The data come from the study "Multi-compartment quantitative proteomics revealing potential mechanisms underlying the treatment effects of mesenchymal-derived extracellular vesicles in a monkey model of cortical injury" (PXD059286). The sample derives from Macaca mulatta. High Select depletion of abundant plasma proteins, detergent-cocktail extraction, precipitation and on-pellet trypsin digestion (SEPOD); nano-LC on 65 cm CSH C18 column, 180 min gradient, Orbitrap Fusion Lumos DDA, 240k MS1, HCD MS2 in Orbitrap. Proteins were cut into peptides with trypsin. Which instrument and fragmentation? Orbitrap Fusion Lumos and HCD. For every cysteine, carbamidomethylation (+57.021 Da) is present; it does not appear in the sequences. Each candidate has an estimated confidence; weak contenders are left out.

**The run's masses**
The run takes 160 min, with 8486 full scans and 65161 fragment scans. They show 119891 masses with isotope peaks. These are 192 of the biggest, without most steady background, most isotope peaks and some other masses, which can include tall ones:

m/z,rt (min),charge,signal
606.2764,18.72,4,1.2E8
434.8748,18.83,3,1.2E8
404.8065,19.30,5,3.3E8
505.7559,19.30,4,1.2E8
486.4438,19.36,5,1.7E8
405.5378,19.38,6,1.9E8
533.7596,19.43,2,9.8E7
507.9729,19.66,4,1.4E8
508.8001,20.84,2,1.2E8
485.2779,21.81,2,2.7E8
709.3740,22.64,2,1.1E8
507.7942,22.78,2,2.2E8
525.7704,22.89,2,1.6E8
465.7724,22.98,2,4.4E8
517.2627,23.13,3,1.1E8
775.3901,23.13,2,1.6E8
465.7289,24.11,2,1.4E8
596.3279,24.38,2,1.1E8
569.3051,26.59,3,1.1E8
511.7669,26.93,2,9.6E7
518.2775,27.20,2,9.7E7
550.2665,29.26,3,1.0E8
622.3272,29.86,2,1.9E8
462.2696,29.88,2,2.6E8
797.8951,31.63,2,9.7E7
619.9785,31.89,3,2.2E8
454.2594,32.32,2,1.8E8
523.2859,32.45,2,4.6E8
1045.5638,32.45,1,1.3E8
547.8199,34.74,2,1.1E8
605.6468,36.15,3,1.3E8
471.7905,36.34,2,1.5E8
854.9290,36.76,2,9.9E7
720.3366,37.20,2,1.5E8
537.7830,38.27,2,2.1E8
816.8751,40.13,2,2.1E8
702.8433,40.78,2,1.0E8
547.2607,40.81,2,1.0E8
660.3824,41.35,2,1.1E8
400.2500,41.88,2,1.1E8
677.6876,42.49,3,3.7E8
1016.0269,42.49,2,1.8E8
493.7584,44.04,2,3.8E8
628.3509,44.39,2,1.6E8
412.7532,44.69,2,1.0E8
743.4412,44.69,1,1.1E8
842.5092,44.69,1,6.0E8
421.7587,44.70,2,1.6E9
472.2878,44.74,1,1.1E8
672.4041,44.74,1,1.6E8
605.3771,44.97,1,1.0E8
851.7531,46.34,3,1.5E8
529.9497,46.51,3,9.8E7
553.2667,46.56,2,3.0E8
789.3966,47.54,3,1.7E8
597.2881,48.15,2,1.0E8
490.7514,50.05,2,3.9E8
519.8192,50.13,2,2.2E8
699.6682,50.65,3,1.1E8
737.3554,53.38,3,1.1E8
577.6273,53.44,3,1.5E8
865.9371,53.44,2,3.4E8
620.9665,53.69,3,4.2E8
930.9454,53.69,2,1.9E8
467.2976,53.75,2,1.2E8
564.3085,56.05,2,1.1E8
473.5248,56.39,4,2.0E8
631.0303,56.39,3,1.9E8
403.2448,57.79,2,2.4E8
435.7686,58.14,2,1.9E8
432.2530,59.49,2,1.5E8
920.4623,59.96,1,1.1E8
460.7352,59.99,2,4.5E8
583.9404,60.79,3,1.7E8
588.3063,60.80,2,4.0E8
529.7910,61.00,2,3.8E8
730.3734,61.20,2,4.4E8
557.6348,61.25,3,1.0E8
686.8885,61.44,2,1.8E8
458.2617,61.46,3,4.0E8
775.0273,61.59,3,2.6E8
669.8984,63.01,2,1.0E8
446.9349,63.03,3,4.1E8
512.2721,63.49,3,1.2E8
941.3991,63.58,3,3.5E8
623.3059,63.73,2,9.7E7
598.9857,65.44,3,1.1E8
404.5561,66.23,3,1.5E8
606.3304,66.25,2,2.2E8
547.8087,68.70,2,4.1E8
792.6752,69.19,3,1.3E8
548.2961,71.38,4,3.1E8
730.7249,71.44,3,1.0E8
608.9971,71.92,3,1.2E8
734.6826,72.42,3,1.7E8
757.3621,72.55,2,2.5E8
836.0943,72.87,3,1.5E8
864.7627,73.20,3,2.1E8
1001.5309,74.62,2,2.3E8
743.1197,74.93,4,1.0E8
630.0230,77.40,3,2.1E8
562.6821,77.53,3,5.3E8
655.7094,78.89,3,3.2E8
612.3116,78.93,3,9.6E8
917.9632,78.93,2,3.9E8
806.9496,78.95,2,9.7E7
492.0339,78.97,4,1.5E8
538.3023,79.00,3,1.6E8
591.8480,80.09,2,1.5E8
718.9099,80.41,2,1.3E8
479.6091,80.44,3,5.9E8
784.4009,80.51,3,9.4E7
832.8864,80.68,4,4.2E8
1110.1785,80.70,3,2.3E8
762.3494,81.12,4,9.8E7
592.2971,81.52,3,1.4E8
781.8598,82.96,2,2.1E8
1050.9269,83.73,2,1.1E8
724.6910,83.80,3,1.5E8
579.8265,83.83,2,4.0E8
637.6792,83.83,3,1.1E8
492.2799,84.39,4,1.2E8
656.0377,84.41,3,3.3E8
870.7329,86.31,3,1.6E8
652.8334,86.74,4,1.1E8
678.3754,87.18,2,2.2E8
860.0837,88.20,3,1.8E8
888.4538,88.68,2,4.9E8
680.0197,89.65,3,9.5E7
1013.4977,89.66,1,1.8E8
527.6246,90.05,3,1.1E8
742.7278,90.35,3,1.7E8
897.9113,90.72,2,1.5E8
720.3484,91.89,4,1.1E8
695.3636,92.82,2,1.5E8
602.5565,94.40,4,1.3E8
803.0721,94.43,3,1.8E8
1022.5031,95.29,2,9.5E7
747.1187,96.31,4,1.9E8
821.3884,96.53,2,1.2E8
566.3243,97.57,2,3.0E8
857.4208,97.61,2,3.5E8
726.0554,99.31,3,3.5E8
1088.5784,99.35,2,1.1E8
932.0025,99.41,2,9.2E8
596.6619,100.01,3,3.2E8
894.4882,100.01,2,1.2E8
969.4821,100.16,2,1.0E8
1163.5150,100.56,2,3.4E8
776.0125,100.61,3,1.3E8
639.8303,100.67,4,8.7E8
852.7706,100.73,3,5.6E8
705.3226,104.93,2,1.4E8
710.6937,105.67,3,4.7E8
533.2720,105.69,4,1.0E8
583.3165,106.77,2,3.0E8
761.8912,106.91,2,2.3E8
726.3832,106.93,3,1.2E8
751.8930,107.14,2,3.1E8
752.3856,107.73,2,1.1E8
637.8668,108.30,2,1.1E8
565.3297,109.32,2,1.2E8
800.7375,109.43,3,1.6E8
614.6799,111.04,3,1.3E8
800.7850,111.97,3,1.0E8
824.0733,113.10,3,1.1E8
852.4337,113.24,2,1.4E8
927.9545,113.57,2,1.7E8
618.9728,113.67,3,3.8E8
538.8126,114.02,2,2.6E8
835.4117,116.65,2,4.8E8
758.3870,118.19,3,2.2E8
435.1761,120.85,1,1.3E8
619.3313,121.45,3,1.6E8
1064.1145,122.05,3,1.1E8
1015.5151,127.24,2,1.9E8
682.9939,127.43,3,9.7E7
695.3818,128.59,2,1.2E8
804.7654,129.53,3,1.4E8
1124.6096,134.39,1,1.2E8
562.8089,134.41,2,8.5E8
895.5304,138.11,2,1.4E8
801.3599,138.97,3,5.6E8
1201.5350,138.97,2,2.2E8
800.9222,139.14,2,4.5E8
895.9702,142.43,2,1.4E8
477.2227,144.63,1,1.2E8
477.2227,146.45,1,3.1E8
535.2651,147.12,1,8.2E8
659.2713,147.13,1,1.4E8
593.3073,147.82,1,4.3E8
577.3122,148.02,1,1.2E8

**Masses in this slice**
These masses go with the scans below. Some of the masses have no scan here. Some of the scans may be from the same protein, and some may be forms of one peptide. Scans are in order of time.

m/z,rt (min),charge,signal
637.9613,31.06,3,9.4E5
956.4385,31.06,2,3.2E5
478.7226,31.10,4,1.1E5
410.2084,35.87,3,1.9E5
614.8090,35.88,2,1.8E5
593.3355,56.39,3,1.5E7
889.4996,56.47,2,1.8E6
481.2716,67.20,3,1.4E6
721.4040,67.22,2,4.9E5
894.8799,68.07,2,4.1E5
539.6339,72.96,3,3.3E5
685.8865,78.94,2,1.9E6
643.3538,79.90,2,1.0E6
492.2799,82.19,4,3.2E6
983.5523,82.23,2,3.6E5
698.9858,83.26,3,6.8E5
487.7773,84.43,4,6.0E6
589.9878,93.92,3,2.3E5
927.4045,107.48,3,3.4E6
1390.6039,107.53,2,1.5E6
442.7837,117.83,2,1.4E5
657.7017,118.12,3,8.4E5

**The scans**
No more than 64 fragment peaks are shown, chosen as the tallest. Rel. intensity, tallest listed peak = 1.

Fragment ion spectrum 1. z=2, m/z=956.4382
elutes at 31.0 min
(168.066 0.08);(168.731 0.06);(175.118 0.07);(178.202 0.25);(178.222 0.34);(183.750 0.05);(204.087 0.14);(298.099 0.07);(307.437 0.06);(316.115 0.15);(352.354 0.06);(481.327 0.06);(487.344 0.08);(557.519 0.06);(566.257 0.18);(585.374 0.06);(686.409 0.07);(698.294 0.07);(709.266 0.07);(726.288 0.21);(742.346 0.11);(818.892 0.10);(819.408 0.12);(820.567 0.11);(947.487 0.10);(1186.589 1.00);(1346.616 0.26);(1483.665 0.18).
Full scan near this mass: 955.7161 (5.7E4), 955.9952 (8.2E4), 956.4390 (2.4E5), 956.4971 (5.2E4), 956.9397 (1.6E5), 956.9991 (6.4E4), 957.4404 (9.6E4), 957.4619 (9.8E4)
Peptide call: DEAIHCPPCSEEKLAR 0.90
From: Insulin-like growth factor-binding protein 4 (IGFBP4, F7HF07)
What each peak is: 175.118 [y1 +R]; 487.344 [y4 +KLA]; 1186.589 [y10]; 1346.616 [y11 +C]; 1483.665 [y12 +H]; 742.346 [y12^2]; 316.115 [b3 +DEA]; 566.257 [b5 +IH]; 726.288 [b6 +C]; 298.099 [b3-H2O]; 698.294 [a6]

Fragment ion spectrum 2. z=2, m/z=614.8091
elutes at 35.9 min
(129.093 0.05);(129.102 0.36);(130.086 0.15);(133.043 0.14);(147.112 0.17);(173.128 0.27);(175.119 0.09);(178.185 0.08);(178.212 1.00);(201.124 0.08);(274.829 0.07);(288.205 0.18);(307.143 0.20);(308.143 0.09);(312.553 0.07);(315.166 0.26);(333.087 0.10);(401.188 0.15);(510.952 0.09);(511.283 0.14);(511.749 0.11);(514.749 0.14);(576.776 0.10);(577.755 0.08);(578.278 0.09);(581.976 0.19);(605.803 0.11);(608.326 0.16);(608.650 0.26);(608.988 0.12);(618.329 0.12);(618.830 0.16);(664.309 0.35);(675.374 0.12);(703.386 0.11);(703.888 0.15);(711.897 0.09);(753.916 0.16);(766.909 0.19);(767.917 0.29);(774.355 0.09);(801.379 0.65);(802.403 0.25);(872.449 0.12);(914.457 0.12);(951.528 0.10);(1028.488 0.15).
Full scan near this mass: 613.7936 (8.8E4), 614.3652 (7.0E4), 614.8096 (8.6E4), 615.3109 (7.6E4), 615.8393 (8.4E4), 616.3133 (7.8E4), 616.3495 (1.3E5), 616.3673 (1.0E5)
Peptide call: SLNIHSCELR 0.99
From: Lipopolysaccharide-binding protein (LBP, F6T094)
What each peak is: 175.119 [y1 +R]; 288.205 [y2 +L]; 664.309 [y5 +SCE]; 801.379 [y6 +H]; 401.188 [y6^2]; 914.457 [y7 +I]; 1028.488 [y8 +N]; 514.749 [y8^2]; 201.124 [b2 +SL]; 315.166 [b3 +N]; 173.128 [a2]; 605.803 [p-H2O^2]; 133.043 [C(cam) immonium]

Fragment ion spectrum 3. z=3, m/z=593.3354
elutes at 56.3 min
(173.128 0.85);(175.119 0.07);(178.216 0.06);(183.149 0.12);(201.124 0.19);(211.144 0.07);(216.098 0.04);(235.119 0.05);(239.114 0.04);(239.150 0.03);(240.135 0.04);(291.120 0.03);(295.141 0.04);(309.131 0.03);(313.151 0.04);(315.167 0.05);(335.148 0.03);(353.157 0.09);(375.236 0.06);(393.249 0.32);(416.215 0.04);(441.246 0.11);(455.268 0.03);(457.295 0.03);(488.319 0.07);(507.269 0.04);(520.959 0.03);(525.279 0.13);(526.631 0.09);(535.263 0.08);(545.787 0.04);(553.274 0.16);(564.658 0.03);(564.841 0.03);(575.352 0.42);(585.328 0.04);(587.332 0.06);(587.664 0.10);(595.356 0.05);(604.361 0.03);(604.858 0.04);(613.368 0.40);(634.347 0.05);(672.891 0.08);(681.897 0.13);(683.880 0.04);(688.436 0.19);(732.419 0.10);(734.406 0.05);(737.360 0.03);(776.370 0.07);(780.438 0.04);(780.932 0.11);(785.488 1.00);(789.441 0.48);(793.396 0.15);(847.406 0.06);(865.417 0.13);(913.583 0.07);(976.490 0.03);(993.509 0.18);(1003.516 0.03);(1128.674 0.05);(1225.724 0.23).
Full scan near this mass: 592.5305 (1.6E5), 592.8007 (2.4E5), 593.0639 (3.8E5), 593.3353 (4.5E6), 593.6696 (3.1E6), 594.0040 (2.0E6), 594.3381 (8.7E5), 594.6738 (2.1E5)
Peptide call: none found

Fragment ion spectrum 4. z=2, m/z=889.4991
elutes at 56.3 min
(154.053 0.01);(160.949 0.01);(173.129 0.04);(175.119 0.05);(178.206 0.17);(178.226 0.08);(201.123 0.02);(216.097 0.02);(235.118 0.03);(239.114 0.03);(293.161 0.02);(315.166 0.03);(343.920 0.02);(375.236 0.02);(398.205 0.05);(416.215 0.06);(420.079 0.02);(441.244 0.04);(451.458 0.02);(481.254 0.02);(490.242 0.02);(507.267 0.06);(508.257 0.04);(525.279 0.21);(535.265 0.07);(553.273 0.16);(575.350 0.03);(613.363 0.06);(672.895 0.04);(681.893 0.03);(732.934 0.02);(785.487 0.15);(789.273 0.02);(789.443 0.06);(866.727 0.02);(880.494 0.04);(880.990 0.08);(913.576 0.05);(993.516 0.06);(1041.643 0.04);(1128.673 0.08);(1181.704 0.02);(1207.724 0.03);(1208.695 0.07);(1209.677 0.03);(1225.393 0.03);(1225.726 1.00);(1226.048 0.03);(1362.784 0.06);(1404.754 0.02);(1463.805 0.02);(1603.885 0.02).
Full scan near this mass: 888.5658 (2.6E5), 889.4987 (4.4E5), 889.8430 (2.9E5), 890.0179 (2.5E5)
Peptide call: AGNPRGLAQQQRPKTR 0.60
From: Cyclin-A2 (CCNA2, F6WZV1), if the peptide is right
What each peak is: 175.119 [y1 +R]; 785.487 [y6]; 1225.726 [y10]; 613.363 [y10^2]; 553.273 [b6]; 993.516 [b10]; 1603.885 [b15]; 1207.724 [y10-H2O]; 1208.695 [y10-NH3]; 535.265 [b6-H2O]; 880.494 [p-H2O^2]; 880.990 [p-NH3^2]; 441.244 [int LAQQ]

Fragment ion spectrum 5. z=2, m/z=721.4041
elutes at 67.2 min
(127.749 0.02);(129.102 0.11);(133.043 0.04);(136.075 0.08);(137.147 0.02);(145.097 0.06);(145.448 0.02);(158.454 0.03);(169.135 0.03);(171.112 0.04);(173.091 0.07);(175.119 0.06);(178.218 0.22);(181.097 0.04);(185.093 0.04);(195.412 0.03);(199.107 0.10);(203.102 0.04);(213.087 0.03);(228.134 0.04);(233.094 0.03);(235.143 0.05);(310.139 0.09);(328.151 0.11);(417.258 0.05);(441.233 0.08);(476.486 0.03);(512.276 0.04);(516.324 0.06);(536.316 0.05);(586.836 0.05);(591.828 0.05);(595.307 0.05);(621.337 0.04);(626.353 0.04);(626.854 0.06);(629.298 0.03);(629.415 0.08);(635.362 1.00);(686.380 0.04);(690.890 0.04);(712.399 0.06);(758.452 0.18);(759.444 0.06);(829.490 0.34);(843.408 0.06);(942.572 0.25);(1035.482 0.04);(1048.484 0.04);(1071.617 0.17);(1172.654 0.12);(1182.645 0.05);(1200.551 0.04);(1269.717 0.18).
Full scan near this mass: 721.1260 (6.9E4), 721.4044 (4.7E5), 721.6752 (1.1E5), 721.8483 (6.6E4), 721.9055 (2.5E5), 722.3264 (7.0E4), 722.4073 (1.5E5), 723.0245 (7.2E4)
Peptide call: ATPTELAELVNKR 0.99
From: Vitamin D-binding protein (GC, G7MT44)
What each peak is: 175.119 [y1 +R]; 417.258 [y3 +NK]; 516.324 [y4 +V]; 629.415 [y5 +L]; 758.452 [y6 +E]; 829.490 [y7 +A]; 942.572 [y8 +L]; 1071.617 [y9 +E]; 536.316 [y9^2]; 1172.654 [y10 +T]; 586.836 [y10^2]; 1269.717 [y11 +P]; 635.362 [y11^2]; 173.091 [b2 +AT]; 626.353 [y11-H2O^2]; 626.854 [y11-NH3^2]; 595.307 [b6-H2O]; 145.097 [a2]; 712.399 [p-H2O^2]; 171.112 [int TP-CO]; 181.097 [int TP-H2O]; 199.107 [int TP]; 310.139 [int PTE-H2O]; 328.151 [int PTE]; 441.233 [int PTEL]; 512.276 [int PTELA]

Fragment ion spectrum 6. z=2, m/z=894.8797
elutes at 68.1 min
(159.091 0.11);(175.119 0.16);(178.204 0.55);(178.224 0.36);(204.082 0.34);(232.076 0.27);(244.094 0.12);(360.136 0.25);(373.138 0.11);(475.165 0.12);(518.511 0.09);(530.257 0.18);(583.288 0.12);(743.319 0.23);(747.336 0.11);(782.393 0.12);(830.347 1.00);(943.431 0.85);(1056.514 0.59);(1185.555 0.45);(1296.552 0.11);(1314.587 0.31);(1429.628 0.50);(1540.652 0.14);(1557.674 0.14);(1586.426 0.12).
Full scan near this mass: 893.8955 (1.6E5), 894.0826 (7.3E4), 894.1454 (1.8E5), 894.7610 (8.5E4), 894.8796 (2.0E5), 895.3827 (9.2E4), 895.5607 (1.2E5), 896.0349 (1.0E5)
Peptide call: CAQDEELLSCSSFSR 0.99
From: Proprotein convertase subtilisin/kexin type 9 (PCSK9, A8T666)
What each peak is: 175.119 [y1 +R]; 583.288 [y5]; 743.319 [y6 +C]; 830.347 [y7 +S]; 943.431 [y8 +L]; 1056.514 [y9 +L]; 1185.555 [y10 +E]; 1314.587 [y11 +E]; 1429.628 [y12 +D]; 1557.674 [y13 +Q]; 232.076 [b2 +CA]; 360.136 [b3 +Q]; 475.165 [b4 +D]; 1540.652 [y13-NH3]; 204.082 [a2]; 244.094 [int QD]; 373.138 [int QDE]

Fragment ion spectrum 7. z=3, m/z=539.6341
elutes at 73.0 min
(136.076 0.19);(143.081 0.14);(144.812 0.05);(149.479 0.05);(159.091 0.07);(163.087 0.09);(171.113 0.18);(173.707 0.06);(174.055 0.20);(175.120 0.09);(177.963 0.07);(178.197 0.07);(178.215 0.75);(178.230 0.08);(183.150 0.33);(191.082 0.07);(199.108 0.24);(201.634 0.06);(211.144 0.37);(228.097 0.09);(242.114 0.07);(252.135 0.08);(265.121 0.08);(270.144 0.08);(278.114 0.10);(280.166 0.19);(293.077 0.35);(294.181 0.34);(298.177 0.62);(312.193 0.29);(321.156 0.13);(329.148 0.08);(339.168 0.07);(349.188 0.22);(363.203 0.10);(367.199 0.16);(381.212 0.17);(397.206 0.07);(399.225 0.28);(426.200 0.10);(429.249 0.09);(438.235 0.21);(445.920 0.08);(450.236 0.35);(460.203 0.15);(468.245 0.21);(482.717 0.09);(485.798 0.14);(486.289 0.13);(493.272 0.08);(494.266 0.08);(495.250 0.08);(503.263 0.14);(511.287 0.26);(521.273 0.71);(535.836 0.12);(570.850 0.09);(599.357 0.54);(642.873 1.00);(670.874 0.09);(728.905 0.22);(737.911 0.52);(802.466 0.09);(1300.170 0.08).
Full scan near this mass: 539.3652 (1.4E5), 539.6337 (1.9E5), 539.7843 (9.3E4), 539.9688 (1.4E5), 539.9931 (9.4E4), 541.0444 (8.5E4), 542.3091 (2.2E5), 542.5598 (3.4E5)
Peptide call: no peptide assigned

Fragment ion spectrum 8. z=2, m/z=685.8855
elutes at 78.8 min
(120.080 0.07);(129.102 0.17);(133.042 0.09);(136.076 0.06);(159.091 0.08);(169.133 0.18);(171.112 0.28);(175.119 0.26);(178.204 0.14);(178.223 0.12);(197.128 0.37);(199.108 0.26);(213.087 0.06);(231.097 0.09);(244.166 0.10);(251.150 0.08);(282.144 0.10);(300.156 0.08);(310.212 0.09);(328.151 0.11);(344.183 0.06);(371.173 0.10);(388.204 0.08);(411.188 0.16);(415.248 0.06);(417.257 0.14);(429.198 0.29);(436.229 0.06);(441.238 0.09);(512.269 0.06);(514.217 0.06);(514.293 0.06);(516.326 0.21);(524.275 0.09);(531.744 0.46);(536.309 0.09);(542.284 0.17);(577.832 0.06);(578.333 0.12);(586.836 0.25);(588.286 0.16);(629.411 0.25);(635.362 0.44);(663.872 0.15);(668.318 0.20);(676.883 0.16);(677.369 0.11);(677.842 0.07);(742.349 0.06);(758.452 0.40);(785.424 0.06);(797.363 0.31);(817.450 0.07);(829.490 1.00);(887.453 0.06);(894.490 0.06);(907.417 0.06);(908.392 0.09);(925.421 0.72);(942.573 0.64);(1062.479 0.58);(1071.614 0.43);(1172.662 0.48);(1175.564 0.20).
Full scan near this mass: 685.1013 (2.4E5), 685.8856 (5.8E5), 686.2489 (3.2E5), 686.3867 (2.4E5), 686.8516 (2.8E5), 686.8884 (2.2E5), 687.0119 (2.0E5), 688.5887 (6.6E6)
Against scan 5, the neutral mass is about 71.04 Da lighter. The peaks in common include scan 5's y6, y7, y8, y9, y9^2, y10, y10^2 and y11^2.
Peptide call: TPTELAELVNKR 0.99
From: Vitamin D-binding protein (GC, G7MT44)
What each peak is: 175.119 [y1 +R]; 417.257 [y3 +NK]; 516.326 [y4 +V]; 629.411 [y5 +L]; 758.452 [y6 +E]; 829.490 [y7 +A]; 415.248 [y7^2]; 942.573 [y8 +L]; 1071.614 [y9 +E]; 536.309 [y9^2]; 1172.662 [y10 +T]; 586.836 [y10^2]; 635.362 [y11^2 +P]; 199.108 [b2 +TP]; 300.156 [b3 +T]; 429.198 [b4 +E]; 542.284 [b5 +L]; 577.832 [y10-H2O^2]; 282.144 [b3-H2O]; 411.188 [b4-H2O]; 524.275 [b5-H2O]; 171.112 [a2]; 676.883 [p-H2O^2]; 677.369 [p-NH3^2]; 213.087 [int TE-H2O]; 231.097 [int TE]; 328.151 [int PTE]; 344.183 [int TEL]; 512.269 [int PTELA]

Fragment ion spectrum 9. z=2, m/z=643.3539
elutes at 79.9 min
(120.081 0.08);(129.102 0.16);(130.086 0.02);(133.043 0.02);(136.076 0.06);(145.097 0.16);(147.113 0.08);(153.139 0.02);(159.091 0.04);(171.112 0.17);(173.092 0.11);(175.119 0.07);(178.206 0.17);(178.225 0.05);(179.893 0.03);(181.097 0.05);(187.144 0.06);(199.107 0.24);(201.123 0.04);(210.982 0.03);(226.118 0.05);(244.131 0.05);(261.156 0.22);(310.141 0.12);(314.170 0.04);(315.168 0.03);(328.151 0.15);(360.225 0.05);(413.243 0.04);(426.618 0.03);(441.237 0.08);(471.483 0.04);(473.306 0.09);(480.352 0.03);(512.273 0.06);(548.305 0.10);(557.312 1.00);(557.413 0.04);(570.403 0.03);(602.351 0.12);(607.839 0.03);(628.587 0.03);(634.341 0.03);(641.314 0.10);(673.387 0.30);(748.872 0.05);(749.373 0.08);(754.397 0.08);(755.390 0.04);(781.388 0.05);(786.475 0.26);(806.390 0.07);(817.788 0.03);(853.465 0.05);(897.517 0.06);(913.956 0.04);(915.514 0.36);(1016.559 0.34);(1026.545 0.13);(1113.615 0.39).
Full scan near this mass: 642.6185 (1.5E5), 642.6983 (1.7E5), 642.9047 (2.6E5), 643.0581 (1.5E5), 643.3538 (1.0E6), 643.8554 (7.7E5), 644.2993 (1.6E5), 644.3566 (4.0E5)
Against scan 5, the neutral mass is about 156.10 Da lighter. The peaks in common include that scan's b2. Moved by the same mass: scan 5's y3 to 261.156 (y2 here), y4 to 360.225 (y3 here), y5 to 473.306 (y4 here), y6 to 602.351 (y5 here), y7 to 673.387 (y6 here).
Peptide call: ATPTELAELVNK 0.99
From: Vitamin D-binding protein (GC, G7MT44)
What each peak is: 147.113 [y1 +K]; 261.156 [y2 +N]; 360.225 [y3 +V]; 473.306 [y4 +L]; 602.351 [y5 +E]; 673.387 [y6 +A]; 786.475 [y7 +L]; 915.514 [y8 +E]; 1016.559 [y9 +T]; 1113.615 [y10 +P]; 557.312 [y10^2]; 607.839 [y11^2 +T]; 173.092 [b2 +AT]; 129.102 [y1-H2O]; 130.086 [y1-NH3]; 244.131 [y2-NH3]; 548.305 [y10-H2O^2]; 145.097 [a2]; 171.112 [int TP-CO]; 181.097 [int TP-H2O]; 199.107 [int TP]; 310.141 [int PTE-H2O]; 314.170 [int ELA]; 328.151 [int PTE]; 413.243 [int AELV]; 441.237 [int PTEL]; 512.273 [int PTELA]; 641.314 [int PTELAE]

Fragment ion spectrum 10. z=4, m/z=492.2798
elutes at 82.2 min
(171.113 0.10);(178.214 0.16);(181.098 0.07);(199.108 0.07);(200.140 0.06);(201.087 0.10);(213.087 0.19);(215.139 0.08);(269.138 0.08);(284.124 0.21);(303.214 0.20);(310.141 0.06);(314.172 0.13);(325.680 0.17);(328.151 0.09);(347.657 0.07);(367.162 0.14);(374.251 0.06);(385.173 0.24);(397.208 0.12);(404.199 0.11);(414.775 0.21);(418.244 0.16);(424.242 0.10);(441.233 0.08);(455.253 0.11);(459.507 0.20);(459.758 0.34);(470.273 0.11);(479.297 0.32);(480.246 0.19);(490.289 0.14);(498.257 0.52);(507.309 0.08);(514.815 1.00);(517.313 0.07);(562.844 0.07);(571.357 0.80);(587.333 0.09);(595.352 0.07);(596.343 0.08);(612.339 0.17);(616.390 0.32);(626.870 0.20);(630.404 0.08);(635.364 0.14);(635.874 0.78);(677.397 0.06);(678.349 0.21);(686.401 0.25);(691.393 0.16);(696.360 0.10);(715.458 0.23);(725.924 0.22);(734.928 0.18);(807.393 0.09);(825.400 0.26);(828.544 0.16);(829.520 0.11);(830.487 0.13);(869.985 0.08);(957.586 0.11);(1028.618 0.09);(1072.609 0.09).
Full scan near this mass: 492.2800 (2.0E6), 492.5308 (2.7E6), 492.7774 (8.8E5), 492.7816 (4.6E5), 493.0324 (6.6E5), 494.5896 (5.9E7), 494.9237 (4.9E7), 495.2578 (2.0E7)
Peptide call: LPDATPTELAELVNKRAK 0.95
From: Vitamin D-binding protein (GC, G7MT44)
What each peak is: 374.251 [y3 +RAK]; 616.390 [y5 +NK]; 715.458 [y6 +V]; 828.544 [y7 +L]; 414.775 [y7^2]; 957.586 [y8 +E]; 479.297 [y8^2]; 1028.618 [y9 +A]; 514.815 [y9^2]; 571.357 [y10^2 +L]; 635.874 [y11^2 +E]; 686.401 [y12^2 +T]; 734.928 [y13^2 +P]; 490.289 [y13^3]; 397.208 [b4]; 498.257 [b5 +T]; 696.360 [b7 +PT]; 825.400 [b8 +E]; 200.140 [y2-H2O]; 562.844 [y10-NH3^2]; 626.870 [y11-H2O^2]; 677.397 [y12-H2O^2]; 725.924 [y13-H2O^2]; 480.246 [b5-H2O]; 678.349 [b7-H2O]; 807.393 [b8-H2O]; 171.113 [int TP-CO]; 181.098 [int TP-H2O]; 199.108 [int TP]; 201.087 [int AE]; 213.087 [int PD]; 284.124 [int PDA]; 310.141 [int PTE-H2O]; 314.172 [int ELA]; 328.151 [int PTE]; 385.173 [int PDAT]; 441.233 [int PTEL]

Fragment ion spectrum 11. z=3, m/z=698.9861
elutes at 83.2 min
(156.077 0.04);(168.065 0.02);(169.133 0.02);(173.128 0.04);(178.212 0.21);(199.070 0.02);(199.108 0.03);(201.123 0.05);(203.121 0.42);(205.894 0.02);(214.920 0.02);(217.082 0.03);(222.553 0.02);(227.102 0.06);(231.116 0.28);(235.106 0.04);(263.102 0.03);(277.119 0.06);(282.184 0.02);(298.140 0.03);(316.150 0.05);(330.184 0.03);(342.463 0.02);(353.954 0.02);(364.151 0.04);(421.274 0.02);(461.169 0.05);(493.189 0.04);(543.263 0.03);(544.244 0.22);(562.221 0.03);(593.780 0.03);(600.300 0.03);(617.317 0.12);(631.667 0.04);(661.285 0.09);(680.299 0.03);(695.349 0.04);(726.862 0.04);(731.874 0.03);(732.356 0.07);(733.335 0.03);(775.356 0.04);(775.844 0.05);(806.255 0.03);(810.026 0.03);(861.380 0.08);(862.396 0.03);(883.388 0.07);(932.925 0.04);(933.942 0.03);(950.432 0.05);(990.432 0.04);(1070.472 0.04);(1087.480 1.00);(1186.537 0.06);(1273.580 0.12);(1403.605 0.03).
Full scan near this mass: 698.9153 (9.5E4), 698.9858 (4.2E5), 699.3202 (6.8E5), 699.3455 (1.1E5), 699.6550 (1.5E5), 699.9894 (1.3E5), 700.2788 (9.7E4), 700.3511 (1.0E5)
Peptide call: VMVTDFESVPEEDGTRFH 0.99
From: Proprotein convertase subtilisin/kexin type 9 (PCSK9, A8T666)
What each peak is: 156.077 [y1 +H]; 617.317 [y5]; 861.380 [y7 +ED]; 990.432 [y8 +E]; 1087.480 [y9 +P]; 544.244 [y9^2]; 1186.537 [y10 +V]; 593.780 [y10^2]; 1273.580 [y11 +S]; 775.356 [y13^2 +FE]; 883.388 [y15^2 +TD]; 932.925 [y16^2 +V]; 231.116 [b2 +VM]; 330.184 [b3 +V]; 543.263 [y4-NH3]; 1070.472 [y9-NH3]; 203.121 [a2]; 173.128 [int VT-CO]; 199.070 [int TD-H2O]; 199.108 [int PE-CO]; 201.123 [int VT]; 217.082 [int TD]; 227.102 [int PE]; 235.106 [int DF-CO]; 263.102 [int DF]; 277.119 [int FE]; 298.140 [int VTD-H2O]; 316.150 [int VTD]; 364.151 [int TDF]; 493.189 [int TDFE]

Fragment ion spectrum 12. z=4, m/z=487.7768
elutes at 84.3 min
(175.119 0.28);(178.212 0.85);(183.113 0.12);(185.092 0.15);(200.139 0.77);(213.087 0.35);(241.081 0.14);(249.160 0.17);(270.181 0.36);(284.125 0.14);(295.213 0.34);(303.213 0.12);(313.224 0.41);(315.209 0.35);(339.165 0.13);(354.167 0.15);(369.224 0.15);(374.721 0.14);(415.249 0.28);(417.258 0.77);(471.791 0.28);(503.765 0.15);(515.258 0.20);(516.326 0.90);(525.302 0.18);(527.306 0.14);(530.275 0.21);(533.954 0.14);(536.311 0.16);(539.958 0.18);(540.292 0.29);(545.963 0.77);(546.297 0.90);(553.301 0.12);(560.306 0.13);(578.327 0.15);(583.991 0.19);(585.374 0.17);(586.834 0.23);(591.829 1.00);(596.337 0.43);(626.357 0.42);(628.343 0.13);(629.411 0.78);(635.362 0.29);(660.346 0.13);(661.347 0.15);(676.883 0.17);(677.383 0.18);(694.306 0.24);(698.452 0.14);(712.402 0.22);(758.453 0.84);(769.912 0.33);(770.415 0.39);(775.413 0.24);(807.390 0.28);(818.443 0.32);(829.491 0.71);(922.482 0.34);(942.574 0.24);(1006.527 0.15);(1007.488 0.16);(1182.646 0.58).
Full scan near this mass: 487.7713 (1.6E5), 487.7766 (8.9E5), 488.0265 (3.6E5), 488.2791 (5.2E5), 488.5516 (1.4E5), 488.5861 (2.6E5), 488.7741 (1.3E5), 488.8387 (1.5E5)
Peptide call: unidentified

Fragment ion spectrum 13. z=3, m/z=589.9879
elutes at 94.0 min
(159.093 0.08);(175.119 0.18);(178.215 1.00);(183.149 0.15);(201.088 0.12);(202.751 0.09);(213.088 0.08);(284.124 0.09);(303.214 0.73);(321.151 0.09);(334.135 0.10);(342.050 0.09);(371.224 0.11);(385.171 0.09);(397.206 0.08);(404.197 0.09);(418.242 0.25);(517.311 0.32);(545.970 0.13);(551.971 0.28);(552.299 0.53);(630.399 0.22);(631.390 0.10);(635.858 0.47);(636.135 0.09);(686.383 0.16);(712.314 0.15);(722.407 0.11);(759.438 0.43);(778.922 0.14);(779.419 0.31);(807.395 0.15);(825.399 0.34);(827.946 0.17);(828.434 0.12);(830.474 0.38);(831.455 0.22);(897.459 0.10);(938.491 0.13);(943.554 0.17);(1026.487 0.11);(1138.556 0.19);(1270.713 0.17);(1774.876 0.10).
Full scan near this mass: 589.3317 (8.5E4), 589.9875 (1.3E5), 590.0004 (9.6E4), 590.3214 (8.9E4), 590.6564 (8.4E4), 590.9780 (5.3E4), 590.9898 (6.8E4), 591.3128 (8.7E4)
Compared with scan 10, the neutral mass is about 198.15 Da lighter. The peaks in common include that scan's b4 and b8. Moved by the same mass: that scan's y5 to 418.242 (y3 here), y6 to 517.311 (y4 here), y7 to 630.399 (y5 here), y8 to 759.438 (y6 here), y9 to 830.474 (y7 here).
Peptide call: LPDATPTELAELVN[+0.9840]KR 0.99
From: Vitamin D-binding protein (GC, G7MT44)
What each peak is: 175.119 [y1 +R]; 303.214 [y2 +K]; 418.242 [y3 +N[+0.9840]]; 517.311 [y4 +V]; 630.399 [y5 +L]; 759.438 [y6 +E]; 830.474 [y7 +A]; 943.554 [y8 +L]; 1270.713 [y11 +PTE]; 635.858 [y11^2]; 686.383 [y12^2 +T]; 779.419 [y14^2 +DA]; 827.946 [y15^2 +P]; 552.299 [y15^3]; 397.206 [b4]; 825.399 [b8]; 938.491 [b9 +L]; 1138.556 [b11 +AE]; 807.395 [b8-H2O]; 183.149 [a2]; 201.088 [int AE]; 213.088 [int PD]; 284.124 [int PDA]; 385.171 [int PDAT]

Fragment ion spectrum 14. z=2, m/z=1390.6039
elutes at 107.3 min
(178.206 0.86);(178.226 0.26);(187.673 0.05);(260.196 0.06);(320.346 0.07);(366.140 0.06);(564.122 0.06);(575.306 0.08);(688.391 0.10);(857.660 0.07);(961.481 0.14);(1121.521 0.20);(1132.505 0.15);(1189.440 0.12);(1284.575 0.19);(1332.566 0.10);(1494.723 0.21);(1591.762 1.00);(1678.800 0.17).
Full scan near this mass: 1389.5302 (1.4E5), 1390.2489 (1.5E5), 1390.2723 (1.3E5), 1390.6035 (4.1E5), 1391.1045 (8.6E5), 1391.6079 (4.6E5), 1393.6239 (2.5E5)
Peptide call: FASNCCFTNSPPLYCGSEIDAELK 0.90
From: Vitamin D-binding protein (GC, G7MT44)
What each peak is: 260.196 [y2 +LK]; 575.306 [y5 +DAE]; 688.391 [y6 +I]; 961.481 [y9 +GSE]; 1121.521 [y10 +C]; 1284.575 [y11 +Y]; 1494.723 [y13 +PL]; 1591.762 [y14 +P]; 1678.800 [y15 +S]; 1189.440 [b10]

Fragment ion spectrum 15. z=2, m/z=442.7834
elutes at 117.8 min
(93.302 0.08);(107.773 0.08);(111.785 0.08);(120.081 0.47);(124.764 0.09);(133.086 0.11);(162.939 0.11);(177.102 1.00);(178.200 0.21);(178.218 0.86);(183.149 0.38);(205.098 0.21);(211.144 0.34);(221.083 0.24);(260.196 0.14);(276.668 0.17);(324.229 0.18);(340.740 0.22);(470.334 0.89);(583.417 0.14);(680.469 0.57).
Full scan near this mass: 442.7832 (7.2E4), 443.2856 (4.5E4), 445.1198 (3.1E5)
Peptide call: GFPLPLLK 0.98
From: Lipopolysaccharide-binding protein (LBP, F6T094)
What each peak is: 260.196 [y2 +LK]; 470.334 [y4 +PL]; 583.417 [y5 +L]; 680.469 [y6 +P]; 340.740 [y6^2]; 205.098 [b2 +GF]; 177.102 [a2]; 183.149 [int PL-CO]; 211.144 [int PL]; 324.229 [int LPL]; 120.081 [F immonium]

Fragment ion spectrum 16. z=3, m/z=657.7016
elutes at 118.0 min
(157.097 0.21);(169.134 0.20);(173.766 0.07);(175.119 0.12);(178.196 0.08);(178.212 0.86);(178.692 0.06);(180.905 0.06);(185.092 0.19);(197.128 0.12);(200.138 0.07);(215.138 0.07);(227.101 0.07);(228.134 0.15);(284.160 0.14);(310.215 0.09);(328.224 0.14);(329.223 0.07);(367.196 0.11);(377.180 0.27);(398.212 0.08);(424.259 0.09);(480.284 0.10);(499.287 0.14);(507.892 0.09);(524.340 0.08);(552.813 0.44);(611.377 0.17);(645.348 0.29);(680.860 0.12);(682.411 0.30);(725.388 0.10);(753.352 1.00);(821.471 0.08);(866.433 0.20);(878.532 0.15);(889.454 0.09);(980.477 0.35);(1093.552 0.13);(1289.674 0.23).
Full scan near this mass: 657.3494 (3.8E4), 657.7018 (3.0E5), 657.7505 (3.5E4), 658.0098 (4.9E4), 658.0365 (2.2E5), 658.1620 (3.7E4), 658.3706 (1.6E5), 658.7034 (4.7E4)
Peptide call: SPVTLLAPVINLPEEHNK 0.99
From: Lipopolysaccharide-binding protein (LBP, F6T094)
What each peak is: 398.212 [y3 +HNK]; 753.352 [y6 +PEE]; 377.180 [y6^2]; 866.433 [y7 +L]; 980.477 [y8 +N]; 1093.552 [y9 +I]; 1289.674 [y11 +PV]; 645.348 [y11^2]; 680.860 [y12^2 +A]; 185.092 [b2 +SP]; 284.160 [b3 +V]; 611.377 [b6 +TLL]; 682.411 [b7 +A]; 878.532 [b9 +PV]; 367.196 [b4-H2O]; 480.284 [b5-H2O]; 157.097 [a2]; 169.134 [int PV-CO]; 197.128 [int PV]; 200.138 [int IN-CO]; 215.138 [int TL]; 227.101 [int PE]; 228.134 [int IN]; 328.224 [int TLL]; 524.340 [int PVTLL]

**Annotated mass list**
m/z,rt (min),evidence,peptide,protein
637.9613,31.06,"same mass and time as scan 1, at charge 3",DEAIHCPPCSEEKLAR,IGFBP4
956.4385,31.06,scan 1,DEAIHCPPCSEEKLAR,IGFBP4
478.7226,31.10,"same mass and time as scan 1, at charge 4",DEAIHCPPCSEEKLAR,IGFBP4
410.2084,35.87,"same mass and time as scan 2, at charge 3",SLNIHSCELR,LBP
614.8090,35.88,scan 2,SLNIHSCELR,LBP
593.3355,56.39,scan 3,not assigned,-
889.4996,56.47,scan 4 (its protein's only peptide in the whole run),AGNPRGLAQQQRPKTR (uncertain),"CCNA2, if the peptide is right (rests on one peptide)"
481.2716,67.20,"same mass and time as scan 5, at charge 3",ATPTELAELVNKR,Vitamin D-binding protein (G7MT44)
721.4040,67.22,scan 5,ATPTELAELVNKR,Vitamin D-binding protein (G7MT44)
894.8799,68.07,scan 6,CAQDEELLSCSSFSR,PCSK9
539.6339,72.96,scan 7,not assigned,-
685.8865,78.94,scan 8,TPTELAELVNKR,Vitamin D-binding protein (G7MT44)
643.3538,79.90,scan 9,ATPTELAELVNK,Vitamin D-binding protein (G7MT44)
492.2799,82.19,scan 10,LPDATPTELAELVNKRAK,Vitamin D-binding protein (G7MT44)
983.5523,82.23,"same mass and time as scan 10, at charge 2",LPDATPTELAELVNKRAK,Vitamin D-binding protein (G7MT44)
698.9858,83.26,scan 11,VMVTDFESVPEEDGTRFH,PCSK9
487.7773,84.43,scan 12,not assigned,-
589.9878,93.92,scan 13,LPDATPTELAELVN[+0.9840]KR,Vitamin D-binding protein (G7MT44)
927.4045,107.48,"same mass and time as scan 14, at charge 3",FASNCCFTNSPPLYCGSEIDAELK,Vitamin D-binding protein (G7MT44)
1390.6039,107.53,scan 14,FASNCCFTNSPPLYCGSEIDAELK,Vitamin D-binding protein (G7MT44)
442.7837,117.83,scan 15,GFPLPLLK,LBP
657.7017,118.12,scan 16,SPVTLLAPVINLPEEHNK,LBP

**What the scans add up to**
- Scans 2, 15 and 16: 3 peptides of Lipopolysaccharide-binding protein (LBP, F6T094). These scans cover residues 80-89, 258-275 and 447-454 of its 481 residues.
- Scans 5, 8, 9, 10, 13 and 14: 6 peptides of Vitamin D-binding protein (GC, G7MT44). These scans cover residues 446-487 of its 490 residues.
- Scans 6 and 11: 2 peptides of Proprotein convertase subtilisin/kexin type 9 (PCSK9, A8T666). These scans cover residues 200-217 and 477-491 of its 692 residues.